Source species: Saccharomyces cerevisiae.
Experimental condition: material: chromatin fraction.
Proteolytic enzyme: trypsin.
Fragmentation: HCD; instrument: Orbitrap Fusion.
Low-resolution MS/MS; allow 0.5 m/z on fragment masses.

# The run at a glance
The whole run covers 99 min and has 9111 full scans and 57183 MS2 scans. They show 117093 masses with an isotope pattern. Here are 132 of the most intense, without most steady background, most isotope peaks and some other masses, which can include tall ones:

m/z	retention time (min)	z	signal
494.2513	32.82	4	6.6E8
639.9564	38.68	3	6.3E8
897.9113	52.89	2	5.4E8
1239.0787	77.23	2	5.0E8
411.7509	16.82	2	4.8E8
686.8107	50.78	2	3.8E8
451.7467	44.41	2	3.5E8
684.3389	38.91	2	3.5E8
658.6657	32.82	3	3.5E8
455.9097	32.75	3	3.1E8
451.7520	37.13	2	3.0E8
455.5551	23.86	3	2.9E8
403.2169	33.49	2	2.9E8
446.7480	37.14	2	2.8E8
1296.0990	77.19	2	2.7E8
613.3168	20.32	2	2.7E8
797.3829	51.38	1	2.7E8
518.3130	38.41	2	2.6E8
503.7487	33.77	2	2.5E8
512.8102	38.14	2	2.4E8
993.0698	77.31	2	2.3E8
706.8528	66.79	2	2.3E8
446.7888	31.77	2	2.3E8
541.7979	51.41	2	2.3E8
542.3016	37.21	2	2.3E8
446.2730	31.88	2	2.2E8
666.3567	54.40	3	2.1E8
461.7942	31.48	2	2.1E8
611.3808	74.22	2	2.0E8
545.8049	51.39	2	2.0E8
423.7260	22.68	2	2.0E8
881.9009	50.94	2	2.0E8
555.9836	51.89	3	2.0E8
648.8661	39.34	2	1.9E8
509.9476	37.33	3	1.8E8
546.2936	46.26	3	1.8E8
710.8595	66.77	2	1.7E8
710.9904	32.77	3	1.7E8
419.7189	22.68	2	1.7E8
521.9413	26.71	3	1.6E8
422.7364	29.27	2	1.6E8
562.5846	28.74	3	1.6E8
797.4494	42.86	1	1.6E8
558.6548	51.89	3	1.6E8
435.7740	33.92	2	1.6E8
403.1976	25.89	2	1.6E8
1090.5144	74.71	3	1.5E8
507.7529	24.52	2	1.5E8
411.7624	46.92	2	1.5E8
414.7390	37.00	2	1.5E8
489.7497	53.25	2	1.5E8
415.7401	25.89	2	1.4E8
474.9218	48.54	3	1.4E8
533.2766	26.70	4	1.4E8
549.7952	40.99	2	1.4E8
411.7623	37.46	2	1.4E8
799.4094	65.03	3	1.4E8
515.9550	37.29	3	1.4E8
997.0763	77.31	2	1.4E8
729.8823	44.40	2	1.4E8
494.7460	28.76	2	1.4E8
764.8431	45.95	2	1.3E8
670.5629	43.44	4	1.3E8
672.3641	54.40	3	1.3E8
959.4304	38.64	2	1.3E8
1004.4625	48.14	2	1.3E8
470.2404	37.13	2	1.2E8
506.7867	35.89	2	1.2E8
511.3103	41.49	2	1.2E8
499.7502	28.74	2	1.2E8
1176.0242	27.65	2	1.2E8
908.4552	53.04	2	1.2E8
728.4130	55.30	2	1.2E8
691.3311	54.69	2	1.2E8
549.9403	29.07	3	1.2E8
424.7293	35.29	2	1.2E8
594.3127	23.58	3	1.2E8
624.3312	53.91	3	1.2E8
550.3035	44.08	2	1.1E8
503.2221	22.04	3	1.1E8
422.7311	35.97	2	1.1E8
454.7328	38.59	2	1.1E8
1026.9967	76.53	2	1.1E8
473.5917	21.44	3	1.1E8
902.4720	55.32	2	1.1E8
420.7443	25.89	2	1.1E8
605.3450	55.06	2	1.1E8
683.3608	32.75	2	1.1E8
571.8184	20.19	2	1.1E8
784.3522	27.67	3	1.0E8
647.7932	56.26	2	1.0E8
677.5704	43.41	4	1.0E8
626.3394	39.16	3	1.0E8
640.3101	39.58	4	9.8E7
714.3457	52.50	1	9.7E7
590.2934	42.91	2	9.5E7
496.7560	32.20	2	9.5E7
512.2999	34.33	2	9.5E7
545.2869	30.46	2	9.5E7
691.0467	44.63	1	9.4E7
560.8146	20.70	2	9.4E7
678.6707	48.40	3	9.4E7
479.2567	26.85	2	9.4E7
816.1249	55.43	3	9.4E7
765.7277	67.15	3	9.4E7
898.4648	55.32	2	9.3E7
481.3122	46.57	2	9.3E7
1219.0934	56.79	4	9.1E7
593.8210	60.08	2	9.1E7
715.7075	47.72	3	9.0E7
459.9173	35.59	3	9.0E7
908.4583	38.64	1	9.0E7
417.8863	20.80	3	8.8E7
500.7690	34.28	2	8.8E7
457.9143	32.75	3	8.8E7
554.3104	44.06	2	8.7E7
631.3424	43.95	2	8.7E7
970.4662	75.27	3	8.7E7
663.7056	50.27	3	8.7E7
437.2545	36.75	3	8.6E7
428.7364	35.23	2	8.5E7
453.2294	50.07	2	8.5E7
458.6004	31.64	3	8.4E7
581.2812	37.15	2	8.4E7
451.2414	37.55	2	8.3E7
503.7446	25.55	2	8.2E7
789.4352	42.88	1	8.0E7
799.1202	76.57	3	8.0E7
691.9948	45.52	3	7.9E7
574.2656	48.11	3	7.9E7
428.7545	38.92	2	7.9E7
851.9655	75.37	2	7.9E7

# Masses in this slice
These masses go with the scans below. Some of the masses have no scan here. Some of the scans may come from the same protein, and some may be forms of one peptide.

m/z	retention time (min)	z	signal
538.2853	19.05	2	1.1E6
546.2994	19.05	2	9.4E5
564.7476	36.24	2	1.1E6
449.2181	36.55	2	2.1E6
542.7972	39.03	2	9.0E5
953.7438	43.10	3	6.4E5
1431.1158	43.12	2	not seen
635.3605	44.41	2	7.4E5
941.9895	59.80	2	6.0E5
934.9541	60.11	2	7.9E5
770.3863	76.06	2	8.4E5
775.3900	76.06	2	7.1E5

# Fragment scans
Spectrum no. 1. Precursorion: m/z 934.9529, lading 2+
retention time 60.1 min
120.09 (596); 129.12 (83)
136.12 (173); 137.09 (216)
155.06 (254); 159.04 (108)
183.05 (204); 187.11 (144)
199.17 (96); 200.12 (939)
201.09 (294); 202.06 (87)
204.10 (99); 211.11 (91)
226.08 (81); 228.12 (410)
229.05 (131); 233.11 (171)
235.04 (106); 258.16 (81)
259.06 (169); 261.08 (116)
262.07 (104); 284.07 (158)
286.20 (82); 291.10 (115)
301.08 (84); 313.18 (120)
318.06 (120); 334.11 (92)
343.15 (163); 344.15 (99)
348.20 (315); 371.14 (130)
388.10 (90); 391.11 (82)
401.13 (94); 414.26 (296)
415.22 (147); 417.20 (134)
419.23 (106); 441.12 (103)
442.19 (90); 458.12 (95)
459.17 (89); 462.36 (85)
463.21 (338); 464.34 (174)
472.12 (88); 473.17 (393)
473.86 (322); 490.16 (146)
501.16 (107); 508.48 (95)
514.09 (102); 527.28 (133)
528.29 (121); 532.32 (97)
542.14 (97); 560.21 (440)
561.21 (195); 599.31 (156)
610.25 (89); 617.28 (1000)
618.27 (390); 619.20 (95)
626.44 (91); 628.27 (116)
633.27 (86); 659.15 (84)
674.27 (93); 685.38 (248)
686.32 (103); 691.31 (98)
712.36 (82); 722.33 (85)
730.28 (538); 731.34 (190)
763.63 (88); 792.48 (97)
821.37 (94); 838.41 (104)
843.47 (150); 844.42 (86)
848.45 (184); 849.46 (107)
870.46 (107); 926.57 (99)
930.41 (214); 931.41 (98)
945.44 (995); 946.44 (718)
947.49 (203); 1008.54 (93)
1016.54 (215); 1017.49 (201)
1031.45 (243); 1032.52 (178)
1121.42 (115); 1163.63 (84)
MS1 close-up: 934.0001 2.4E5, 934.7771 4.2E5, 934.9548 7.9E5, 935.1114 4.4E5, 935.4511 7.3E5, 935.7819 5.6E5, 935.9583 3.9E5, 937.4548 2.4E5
Assignment: VGFGESNFTSIIGPN[Deamidated]GSGK
Certainty: confident
From: Structural maintenance of chromosomes protein 1 (SMC1, P32908)
Labelled peaks: 204.10 y2, 291.10 y3, 348.20 y4, 463.21 y5, 560.21 y6, 617.28 y7, 730.28 y8, 843.47 y9, 930.41 y10, 1031.45 y11, 490.16 b5, 691.31 b7, 838.41 b8, 187.11 y2-NH3, 286.20 b3-H2O, 343.15 b4-H2O, 472.12 b5-H2O, 674.27 b7-NH3, 821.37 b8-NH3, 129.12 a2 or y1-H2O, 120.09 imm F, 561.21 y6 iso1, 618.27 y7 iso1, 731.34 y8 iso1, 844.42 y9 iso1, 931.41 y10 iso1, 1032.52 y11 iso1

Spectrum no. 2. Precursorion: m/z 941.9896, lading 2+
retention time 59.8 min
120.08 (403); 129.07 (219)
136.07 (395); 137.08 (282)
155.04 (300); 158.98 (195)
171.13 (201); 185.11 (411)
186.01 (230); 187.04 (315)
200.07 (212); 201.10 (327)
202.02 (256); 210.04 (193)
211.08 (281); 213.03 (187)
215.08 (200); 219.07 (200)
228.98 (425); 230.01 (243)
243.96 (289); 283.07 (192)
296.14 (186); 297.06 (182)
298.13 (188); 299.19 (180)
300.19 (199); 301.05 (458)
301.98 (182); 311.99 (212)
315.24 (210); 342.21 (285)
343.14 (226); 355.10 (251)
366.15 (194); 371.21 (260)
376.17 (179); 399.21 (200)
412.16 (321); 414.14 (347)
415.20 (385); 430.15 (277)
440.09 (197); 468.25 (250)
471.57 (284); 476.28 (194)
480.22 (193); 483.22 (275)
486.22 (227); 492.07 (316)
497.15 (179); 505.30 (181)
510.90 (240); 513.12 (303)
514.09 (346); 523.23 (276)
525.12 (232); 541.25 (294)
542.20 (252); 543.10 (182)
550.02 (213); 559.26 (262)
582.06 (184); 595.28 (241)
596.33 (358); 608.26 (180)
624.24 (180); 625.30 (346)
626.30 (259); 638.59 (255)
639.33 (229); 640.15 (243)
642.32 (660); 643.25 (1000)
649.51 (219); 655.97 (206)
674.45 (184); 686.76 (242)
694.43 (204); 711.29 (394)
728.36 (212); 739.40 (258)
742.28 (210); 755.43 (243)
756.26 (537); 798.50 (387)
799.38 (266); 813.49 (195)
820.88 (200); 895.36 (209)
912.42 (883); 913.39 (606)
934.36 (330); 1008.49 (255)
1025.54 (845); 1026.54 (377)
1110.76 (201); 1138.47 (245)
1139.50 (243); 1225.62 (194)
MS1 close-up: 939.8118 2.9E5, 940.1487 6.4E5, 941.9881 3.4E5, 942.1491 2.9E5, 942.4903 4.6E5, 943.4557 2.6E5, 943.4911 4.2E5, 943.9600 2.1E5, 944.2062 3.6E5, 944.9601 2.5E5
Assignment: EVENSVSLLNSDIANLR[Label:13C(6)15N(4)]
Certainty: confident
From: Structural maintenance of chromosomes protein 1 (SMC1, P32908)
Labelled peaks: 185.11 y1, 298.13 y2, 412.16 y3, 483.22 y4, 596.33 y5, 711.29 y6, 798.50 y7, 912.42 y8, 1025.54 y9, 513.12 y9²⁺, 1138.47 y10, 1225.62 y11, 228.98 b2, 559.26 b5, 895.36 y8-NH3, 1008.49 y9-NH3, 211.08 b2-H2O, 541.25 b5-H2O, 640.15 b6-H2O, 728.36 b7-NH3, 201.10 a2, 913.39 y8 iso1, 1026.54 y9 iso1

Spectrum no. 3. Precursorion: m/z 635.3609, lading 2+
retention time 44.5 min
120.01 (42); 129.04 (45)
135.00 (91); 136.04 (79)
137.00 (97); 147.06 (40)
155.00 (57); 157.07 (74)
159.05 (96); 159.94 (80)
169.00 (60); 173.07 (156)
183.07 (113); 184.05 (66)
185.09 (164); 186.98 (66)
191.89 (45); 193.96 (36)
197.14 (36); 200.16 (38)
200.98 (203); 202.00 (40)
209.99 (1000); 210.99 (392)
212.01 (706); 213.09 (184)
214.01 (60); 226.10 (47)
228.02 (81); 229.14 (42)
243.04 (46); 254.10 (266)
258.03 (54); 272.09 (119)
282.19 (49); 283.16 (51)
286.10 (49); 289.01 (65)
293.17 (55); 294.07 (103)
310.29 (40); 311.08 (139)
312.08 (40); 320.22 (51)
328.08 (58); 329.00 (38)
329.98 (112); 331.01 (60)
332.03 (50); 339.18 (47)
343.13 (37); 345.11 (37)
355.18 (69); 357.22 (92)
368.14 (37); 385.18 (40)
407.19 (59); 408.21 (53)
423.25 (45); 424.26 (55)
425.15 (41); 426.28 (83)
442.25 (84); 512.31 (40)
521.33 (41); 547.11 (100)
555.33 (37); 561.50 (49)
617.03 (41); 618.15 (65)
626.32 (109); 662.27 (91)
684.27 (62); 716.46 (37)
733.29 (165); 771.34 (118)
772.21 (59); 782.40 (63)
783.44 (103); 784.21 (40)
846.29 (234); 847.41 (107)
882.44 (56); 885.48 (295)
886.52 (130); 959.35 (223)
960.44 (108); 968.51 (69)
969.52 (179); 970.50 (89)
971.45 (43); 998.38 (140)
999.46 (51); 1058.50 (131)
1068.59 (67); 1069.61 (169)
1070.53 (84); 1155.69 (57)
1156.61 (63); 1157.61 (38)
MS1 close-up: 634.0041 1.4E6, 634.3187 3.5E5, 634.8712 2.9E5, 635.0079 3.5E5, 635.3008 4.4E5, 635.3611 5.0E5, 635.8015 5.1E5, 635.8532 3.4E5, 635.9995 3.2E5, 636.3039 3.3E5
Assignment: LSALNSEISSLK[Label:13C(6)15N(2)]
Certainty: confident
From: Structural maintenance of chromosomes protein 1 (SMC1, P32908)
Labelled peaks: 155.00 y1, 355.18 y3, 442.25 y4, 555.33 y5, 684.27 y6, 771.34 y7, 885.48 y8, 998.38 y9, 1069.61 y10, 1156.61 y11, 200.98 b2, 272.09 b3, 385.18 b4, 137.00 y1-H2O, 424.26 y4-H2O, 183.07 b2-H2O, 254.10 b3-H2O, 173.07 a2, 357.22 a4, 626.32 precursor-H2O²⁺, 772.21 y7 iso1, 886.52 y8 iso1, 999.46 y9 iso1, 1070.53 y10 iso1, 1157.61 y11 iso1

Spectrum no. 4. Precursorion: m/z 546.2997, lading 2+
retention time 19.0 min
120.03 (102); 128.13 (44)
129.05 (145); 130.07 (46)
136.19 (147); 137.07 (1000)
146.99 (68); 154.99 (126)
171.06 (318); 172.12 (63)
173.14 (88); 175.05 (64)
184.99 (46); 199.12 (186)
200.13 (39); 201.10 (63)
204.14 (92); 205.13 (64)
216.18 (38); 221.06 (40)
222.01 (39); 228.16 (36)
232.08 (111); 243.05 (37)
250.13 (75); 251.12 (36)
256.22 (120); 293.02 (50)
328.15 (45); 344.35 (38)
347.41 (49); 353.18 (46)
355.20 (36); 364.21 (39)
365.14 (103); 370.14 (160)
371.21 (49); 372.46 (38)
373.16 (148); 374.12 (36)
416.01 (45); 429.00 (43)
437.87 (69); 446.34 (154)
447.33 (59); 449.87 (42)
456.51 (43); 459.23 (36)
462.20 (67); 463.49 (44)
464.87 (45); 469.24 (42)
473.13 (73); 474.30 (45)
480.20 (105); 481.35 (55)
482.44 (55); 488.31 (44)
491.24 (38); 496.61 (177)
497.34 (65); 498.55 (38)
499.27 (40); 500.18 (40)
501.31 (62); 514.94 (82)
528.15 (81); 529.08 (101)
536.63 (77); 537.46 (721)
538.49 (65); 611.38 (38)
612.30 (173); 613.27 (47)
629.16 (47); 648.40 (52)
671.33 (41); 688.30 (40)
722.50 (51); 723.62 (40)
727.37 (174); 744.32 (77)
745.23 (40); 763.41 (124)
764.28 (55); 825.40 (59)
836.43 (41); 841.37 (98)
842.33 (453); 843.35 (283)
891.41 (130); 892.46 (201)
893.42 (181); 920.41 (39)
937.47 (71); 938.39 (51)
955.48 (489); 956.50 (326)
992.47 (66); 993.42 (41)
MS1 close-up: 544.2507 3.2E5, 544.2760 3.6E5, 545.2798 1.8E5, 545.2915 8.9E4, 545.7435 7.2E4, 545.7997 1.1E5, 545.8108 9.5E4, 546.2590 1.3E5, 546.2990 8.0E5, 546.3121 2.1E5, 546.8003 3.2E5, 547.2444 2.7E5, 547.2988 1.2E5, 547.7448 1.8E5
Assignment: K[Label:13C(6)15N(2)]LDDLENTK[Label:13C(6)15N(2)]
Certainty: confident
From: Structural maintenance of chromosomes protein 1 (SMC1, P32908)
Labelled peaks: 154.99 y1, 256.22 y2, 370.14 y3, 499.27 y4, 612.30 y5, 727.37 y6, 842.33 y7, 955.48 y8, 250.13 b2, 365.14 b3, 480.20 b4, 836.43 b7, 137.07 y1-H2O, 353.18 y3-NH3, 232.08 b2-H2O, 462.20 b4-H2O, 920.41 b8-NH3, 537.46 precursor-H2O²⁺, 371.21 y3 iso1, 613.27 y5 iso1, 843.35 y7 iso1, 956.50 y8 iso1

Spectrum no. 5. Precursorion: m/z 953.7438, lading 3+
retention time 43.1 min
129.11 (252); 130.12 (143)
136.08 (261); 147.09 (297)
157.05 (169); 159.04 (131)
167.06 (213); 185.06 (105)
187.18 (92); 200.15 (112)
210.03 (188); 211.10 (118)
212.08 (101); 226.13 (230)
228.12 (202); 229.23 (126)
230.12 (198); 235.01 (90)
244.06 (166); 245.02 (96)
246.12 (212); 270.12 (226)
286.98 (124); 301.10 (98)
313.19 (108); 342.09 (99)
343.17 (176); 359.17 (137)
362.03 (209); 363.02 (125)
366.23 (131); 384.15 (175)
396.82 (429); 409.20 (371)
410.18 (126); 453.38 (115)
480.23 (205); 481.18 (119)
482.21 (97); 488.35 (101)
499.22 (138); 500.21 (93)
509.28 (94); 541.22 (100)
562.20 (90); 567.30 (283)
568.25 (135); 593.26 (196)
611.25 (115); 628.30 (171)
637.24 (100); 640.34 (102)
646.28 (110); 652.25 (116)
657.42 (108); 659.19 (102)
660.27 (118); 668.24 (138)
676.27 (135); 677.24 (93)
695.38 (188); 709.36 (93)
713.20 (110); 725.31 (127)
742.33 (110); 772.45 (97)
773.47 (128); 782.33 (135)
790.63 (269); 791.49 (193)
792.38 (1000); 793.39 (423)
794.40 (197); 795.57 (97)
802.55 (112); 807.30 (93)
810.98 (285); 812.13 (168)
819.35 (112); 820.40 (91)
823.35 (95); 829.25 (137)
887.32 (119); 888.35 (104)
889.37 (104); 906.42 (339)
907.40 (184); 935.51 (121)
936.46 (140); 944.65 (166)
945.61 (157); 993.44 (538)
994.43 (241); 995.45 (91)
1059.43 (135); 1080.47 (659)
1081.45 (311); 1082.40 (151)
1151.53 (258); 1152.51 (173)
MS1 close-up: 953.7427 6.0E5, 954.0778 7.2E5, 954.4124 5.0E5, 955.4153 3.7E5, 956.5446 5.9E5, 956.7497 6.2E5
Assignment: GVLNDENSDDYDNEGAASSNPQSAYVK
Certainty: confident
From: Structural maintenance of chromosomes protein 1 (SMC1, P32908)
Labelled peaks: 147.09 y1, 246.12 y2, 409.20 y3, 480.23 y4, 567.30 y5, 695.38 y6, 792.38 y7, 396.82 y7²⁺, 906.42 y8, 993.44 y9, 1080.47 y10, 1151.53 y11, 640.34 y13²⁺, 157.05 b2, 270.12 b3, 384.15 b4, 499.22 b5, 628.30 b6, 742.33 b7, 829.25 b8, 228.12 y2-H2O, 889.37 y8-NH3, 611.25 b6-NH3, 725.31 b7-NH3, 819.35 y16²⁺ or b15²⁺, 1059.43 b10 or y20²⁺, 136.08 imm Y, 410.18 y3 iso1, 568.25 y5 iso1, 793.39 y7 iso1, 907.40 y8 iso1, 994.43 y9 iso1, 1081.45 y10 iso1, 1152.51 y11 iso1

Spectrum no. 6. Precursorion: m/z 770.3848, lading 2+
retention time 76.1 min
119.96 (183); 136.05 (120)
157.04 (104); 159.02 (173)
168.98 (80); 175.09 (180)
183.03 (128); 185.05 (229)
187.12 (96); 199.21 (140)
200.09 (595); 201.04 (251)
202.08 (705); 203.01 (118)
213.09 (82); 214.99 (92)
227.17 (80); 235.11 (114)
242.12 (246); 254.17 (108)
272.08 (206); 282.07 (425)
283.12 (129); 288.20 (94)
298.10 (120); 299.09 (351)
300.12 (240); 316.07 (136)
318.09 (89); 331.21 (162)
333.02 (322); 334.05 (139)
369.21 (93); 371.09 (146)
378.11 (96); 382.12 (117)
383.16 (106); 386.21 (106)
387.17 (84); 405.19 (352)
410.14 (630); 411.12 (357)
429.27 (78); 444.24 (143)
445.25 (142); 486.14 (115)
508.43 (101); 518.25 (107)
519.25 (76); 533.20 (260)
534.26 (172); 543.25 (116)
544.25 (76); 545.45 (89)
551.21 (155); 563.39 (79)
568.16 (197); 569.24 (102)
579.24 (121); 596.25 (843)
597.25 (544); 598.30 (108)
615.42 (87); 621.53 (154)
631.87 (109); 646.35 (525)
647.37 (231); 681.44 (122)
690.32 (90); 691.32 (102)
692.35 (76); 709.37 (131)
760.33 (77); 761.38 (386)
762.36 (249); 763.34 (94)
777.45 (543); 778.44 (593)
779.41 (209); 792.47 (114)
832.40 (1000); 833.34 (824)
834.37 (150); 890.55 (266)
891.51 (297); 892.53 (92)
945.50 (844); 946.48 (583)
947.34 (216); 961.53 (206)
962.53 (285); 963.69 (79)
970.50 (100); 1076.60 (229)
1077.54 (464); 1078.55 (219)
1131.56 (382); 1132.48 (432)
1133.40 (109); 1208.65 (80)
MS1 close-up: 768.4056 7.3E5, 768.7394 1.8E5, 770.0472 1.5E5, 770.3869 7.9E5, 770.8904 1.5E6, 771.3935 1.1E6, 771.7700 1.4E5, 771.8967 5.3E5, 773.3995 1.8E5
Assignment: SNMMDAISFVLGVR
Certainty: confident
From: Structural maintenance of chromosomes protein 1 (SMC1, P32908)
Labelled peaks: 175.09 y1, 331.21 y3, 444.24 y4, 543.25 y5, 690.32 y6, 777.45 y7, 890.55 y8, 961.53 y9, 1076.60 y10, 202.08 b2, 333.02 b3, 579.24 b5, 157.04 y1-H2O, 760.33 y7-NH3, 185.05 b2-NH3, 316.07 b3-NH3, 832.40 b8-H2O, 551.21 a5, 761.38 precursor-H2O²⁺, 119.96 imm F

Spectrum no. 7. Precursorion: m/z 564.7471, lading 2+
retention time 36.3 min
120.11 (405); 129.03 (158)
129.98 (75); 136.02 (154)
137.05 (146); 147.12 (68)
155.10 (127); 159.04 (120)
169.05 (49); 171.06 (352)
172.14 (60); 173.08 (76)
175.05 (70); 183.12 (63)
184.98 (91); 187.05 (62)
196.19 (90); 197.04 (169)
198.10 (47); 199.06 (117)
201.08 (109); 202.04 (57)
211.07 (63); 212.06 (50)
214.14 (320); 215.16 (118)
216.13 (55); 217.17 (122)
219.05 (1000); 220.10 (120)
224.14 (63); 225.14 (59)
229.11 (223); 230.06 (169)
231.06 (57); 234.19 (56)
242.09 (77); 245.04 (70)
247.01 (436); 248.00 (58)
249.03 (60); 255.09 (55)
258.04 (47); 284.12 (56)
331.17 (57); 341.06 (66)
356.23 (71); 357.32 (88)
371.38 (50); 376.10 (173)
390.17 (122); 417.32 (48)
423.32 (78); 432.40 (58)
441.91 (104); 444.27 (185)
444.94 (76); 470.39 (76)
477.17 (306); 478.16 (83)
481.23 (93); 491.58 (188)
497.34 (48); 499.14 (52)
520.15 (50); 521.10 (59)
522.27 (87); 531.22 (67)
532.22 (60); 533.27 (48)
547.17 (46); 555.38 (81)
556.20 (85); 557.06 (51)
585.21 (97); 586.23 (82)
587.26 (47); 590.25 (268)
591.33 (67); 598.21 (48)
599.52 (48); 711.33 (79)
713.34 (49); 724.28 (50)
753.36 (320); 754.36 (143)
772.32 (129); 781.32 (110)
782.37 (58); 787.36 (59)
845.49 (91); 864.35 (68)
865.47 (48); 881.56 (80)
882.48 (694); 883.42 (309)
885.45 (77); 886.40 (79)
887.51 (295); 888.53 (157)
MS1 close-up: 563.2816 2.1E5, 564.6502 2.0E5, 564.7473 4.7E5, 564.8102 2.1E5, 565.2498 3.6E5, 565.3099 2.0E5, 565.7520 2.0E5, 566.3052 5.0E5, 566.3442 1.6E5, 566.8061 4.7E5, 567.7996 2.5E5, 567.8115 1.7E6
Assignment: DMEYLSGGEK
Certainty: confident
From: Structural maintenance of chromosomes protein 1 (SMC1, P32908)
Labelled peaks: 147.12 y1, 390.17 y4, 477.17 y5, 590.25 y6, 753.36 y7, 882.48 y8, 441.91 y8²⁺, 247.01 b2, 376.10 b3, 129.03 y1-H2O, 864.35 y8-H2O, 229.11 b2-H2O, 521.10 b4-H2O, 219.05 a2, 136.02 imm Y, 478.16 y5 iso1, 591.33 y6 iso1, 754.36 y7 iso1, 865.47 y8-H2O iso1, 883.42 y8 iso1

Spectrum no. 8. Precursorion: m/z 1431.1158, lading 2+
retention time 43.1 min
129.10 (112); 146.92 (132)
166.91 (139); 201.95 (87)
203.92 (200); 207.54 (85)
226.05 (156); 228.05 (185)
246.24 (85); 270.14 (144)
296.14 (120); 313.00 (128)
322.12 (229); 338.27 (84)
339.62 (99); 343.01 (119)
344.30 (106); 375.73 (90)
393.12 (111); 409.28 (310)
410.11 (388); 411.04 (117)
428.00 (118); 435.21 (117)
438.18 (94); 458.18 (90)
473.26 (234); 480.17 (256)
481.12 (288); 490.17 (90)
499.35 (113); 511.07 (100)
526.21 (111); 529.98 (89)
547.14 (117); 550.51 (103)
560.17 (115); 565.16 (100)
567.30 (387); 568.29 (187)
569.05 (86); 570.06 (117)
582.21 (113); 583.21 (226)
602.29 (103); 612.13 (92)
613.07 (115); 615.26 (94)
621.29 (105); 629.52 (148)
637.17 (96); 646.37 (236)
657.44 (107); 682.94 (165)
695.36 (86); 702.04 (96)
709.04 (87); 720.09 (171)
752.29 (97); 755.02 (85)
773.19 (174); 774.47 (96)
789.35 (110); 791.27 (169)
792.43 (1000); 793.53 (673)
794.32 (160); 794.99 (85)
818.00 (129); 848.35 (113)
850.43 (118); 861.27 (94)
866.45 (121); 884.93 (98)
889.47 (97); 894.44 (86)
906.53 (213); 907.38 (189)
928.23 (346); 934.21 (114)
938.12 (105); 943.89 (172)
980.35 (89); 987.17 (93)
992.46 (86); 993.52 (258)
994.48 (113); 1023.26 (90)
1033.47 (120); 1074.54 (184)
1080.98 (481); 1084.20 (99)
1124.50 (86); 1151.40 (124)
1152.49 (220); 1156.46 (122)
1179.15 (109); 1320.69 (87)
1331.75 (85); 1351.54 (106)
Assignment: GVLNDENSDDYDNEGAASSNPQSAYVK isolated at M+2
Certainty: probable
From: Structural maintenance of chromosomes protein 1 (SMC1, P32908)
Labelled peaks: 246.24 y2, 409.28 y3, 480.17 y4, 567.30 y5, 695.36 y6, 792.43 y7, 906.53 y8, 993.52 y9, 270.14 b3, 499.35 b5, 774.47 y7-H2O, 889.47 y8-NH3, 129.10 a2 or y1-H2O, 568.29 y5 iso1, 994.48 y9 iso1

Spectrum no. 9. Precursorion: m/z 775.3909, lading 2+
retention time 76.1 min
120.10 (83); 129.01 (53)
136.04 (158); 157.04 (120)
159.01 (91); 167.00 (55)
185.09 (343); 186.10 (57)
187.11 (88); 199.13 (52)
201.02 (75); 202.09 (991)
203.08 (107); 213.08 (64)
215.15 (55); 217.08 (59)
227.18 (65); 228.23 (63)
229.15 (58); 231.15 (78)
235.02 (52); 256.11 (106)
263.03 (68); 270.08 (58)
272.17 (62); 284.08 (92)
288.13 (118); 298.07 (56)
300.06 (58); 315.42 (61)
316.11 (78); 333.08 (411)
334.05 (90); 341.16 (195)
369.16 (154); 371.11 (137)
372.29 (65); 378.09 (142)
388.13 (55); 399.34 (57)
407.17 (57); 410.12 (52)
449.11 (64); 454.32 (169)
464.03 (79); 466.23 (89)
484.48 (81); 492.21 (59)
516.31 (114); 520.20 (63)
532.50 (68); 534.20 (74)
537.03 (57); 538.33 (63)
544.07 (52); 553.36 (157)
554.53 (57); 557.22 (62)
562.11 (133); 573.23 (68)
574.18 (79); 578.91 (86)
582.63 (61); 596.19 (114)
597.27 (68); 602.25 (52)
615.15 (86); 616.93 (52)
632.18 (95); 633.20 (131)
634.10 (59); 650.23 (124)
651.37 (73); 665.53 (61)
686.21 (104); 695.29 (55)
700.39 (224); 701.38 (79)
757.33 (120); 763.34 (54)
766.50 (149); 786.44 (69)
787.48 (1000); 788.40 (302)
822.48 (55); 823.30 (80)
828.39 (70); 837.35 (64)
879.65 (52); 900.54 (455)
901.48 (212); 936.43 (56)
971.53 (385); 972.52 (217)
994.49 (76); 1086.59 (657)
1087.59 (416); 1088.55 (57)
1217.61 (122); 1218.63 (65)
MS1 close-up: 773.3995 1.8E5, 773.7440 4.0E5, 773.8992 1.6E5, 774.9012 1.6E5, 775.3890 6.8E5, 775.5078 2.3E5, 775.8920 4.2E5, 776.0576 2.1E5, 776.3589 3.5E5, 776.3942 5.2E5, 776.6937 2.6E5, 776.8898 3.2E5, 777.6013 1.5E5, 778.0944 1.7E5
Compared with scan 6, the neutral mass is about 10.01 Da heavier. Shared peaks include scan 6's b2 and b3. Shifted by that mass: that scan's y1 to 185.09, y3 to 341.16, y4 to 454.32, y5 to 553.36, y6 to 700.39.
Assignment: SNMMDAISFVLGVR[Label:13C(6)15N(4)]
Certainty: confident
From: Structural maintenance of chromosomes protein 1 (SMC1, P32908)
Labelled peaks: 185.09 y1, 284.08 y2, 341.16 y3, 454.32 y4, 553.36 y5, 700.39 y6, 787.48 y7, 900.54 y8, 971.53 y9, 1086.59 y10, 1217.61 y11, 202.09 b2, 333.08 b3, 650.23 b6, 763.34 b7, 316.11 b3-NH3, 562.11 b5-NH3, 632.18 b6-H2O, 633.20 b6-NH3, 766.50 precursor-H2O²⁺, 120.10 imm F, 554.53 y5 iso1, 634.10 b6-NH3 iso1, 701.38 y6 iso1, 788.40 y7 iso1, 901.48 y8 iso1, 972.52 y9 iso1, 1087.59 y10 iso1, 1218.63 y11 iso1

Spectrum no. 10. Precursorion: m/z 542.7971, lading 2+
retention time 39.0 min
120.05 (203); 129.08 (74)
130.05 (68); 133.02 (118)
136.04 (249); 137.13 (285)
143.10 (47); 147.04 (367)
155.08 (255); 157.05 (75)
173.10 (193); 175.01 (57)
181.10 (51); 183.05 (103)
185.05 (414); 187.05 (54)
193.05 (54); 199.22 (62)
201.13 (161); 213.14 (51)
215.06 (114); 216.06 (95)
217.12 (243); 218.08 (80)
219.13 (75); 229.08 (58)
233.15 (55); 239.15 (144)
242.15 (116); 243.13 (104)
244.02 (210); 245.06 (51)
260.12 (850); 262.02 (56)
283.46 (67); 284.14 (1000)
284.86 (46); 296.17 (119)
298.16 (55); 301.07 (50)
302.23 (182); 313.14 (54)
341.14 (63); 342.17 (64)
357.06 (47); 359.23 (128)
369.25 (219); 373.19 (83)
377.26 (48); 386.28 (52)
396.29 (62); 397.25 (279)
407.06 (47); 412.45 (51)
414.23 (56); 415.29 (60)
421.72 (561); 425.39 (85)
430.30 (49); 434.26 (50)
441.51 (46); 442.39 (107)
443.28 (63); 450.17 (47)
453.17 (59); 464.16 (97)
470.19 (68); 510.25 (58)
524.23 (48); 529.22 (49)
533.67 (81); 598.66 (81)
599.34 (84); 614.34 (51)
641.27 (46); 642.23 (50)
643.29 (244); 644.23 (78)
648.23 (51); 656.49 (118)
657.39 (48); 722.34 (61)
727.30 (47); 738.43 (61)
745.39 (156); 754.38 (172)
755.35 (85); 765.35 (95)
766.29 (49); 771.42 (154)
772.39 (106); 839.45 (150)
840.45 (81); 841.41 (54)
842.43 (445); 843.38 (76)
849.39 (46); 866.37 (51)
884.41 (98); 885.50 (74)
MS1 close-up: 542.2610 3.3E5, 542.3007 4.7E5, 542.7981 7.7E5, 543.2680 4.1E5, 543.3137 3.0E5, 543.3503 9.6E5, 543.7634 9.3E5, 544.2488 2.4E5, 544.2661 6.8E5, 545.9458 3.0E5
Assignment: EALQNNIFK[Label:13C(6)15N(2)]
Certainty: confident
From: Structural maintenance of chromosomes protein 1 (SMC1, P32908)
Labelled peaks: 155.08 y1, 302.23 y2, 415.29 y3, 643.29 y5, 771.42 y6, 884.41 y7, 201.13 b2, 137.13 y1-H2O, 284.14 y2-H2O, 397.25 y3-H2O, 754.38 y6-NH3, 183.05 b2-H2O, 296.17 b3-H2O, 765.35 b7-H2O, 173.10 a2, 414.23 a4, 533.67 precursor-H2O²⁺, 120.05 imm F, 644.23 y5 iso1, 755.35 y6-NH3 iso1

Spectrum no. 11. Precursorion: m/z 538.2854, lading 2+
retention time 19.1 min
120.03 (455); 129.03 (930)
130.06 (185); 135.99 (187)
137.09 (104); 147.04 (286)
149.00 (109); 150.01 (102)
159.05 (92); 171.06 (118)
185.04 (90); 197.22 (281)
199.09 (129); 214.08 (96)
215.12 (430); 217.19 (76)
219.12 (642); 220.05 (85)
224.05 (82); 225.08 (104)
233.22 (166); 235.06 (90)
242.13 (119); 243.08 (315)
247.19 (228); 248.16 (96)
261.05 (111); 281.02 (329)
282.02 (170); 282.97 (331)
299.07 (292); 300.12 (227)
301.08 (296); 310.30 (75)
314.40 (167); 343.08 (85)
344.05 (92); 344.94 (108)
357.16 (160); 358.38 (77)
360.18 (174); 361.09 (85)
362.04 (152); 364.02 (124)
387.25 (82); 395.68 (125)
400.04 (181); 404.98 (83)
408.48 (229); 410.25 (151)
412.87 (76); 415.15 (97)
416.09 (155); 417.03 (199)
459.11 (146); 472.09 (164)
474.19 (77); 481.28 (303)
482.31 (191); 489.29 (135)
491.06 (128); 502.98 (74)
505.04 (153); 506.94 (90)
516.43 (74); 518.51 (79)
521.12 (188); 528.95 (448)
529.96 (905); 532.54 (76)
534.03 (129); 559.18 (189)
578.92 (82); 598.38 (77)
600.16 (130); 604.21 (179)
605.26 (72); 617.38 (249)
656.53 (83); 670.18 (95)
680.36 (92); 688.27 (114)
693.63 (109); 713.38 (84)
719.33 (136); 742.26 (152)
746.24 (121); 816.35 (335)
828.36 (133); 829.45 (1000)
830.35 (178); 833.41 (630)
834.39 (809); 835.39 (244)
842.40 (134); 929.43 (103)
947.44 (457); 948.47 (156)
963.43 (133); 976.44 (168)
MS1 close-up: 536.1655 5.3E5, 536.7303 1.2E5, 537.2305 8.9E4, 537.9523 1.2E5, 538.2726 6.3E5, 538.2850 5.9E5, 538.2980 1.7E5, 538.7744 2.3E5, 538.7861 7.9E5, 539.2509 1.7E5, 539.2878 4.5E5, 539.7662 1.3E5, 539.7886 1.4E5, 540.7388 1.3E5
Assignment: KLDDLENTK
Certainty: confident
From: Structural maintenance of chromosomes protein 1 (SMC1, P32908)
Labelled peaks: 147.04 y1, 362.04 y3, 491.06 y4, 604.21 y5, 719.33 y6, 834.39 y7, 947.44 y8, 242.13 b2, 357.16 b3, 472.09 b4, 828.36 b7, 929.43 b8, 129.03 y1-H2O, 224.05 b2-H2O, 225.08 b2-NH3, 214.08 a2, 528.95 precursor-H2O²⁺, 605.26 y5 iso1, 835.39 y7 iso1, 948.47 y8 iso1

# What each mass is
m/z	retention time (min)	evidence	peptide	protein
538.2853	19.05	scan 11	KLDDLENTK	SMC1
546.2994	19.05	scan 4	K[Label:13C(6)15N(2)]LDDLENTK[Label:13C(6)15N(2)]	SMC1
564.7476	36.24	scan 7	DMEYLSGGEK	SMC1
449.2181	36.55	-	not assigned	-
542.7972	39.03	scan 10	EALQNNIFK[Label:13C(6)15N(2)]	SMC1
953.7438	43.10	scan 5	GVLNDENSDDYDNEGAASSNPQSAYVK	SMC1
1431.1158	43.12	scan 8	GVLNDENSDDYDNEGAASSNPQSAYVK isolated at M+2	SMC1
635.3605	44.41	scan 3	LSALNSEISSLK[Label:13C(6)15N(2)]	SMC1
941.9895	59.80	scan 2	EVENSVSLLNSDIANLR[Label:13C(6)15N(4)]	SMC1
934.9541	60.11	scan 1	VGFGESNFTSIIGPN[Deamidated]GSGK	SMC1
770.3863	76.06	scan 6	SNMMDAISFVLGVR	SMC1
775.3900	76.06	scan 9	SNMMDAISFVLGVR[Label:13C(6)15N(4)]	SMC1

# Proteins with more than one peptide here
- Scans 1, 2, 3, 4, 5, 6, 7, 8, 9, 10 and 11: 8 peptides of Structural maintenance of chromosomes protein 1 (SMC1, P32908). These scans cover residues 21-53, 69-95, 256-267, 712-728, 766-774, 782-790 and 1125-1134 of its 1225 residues.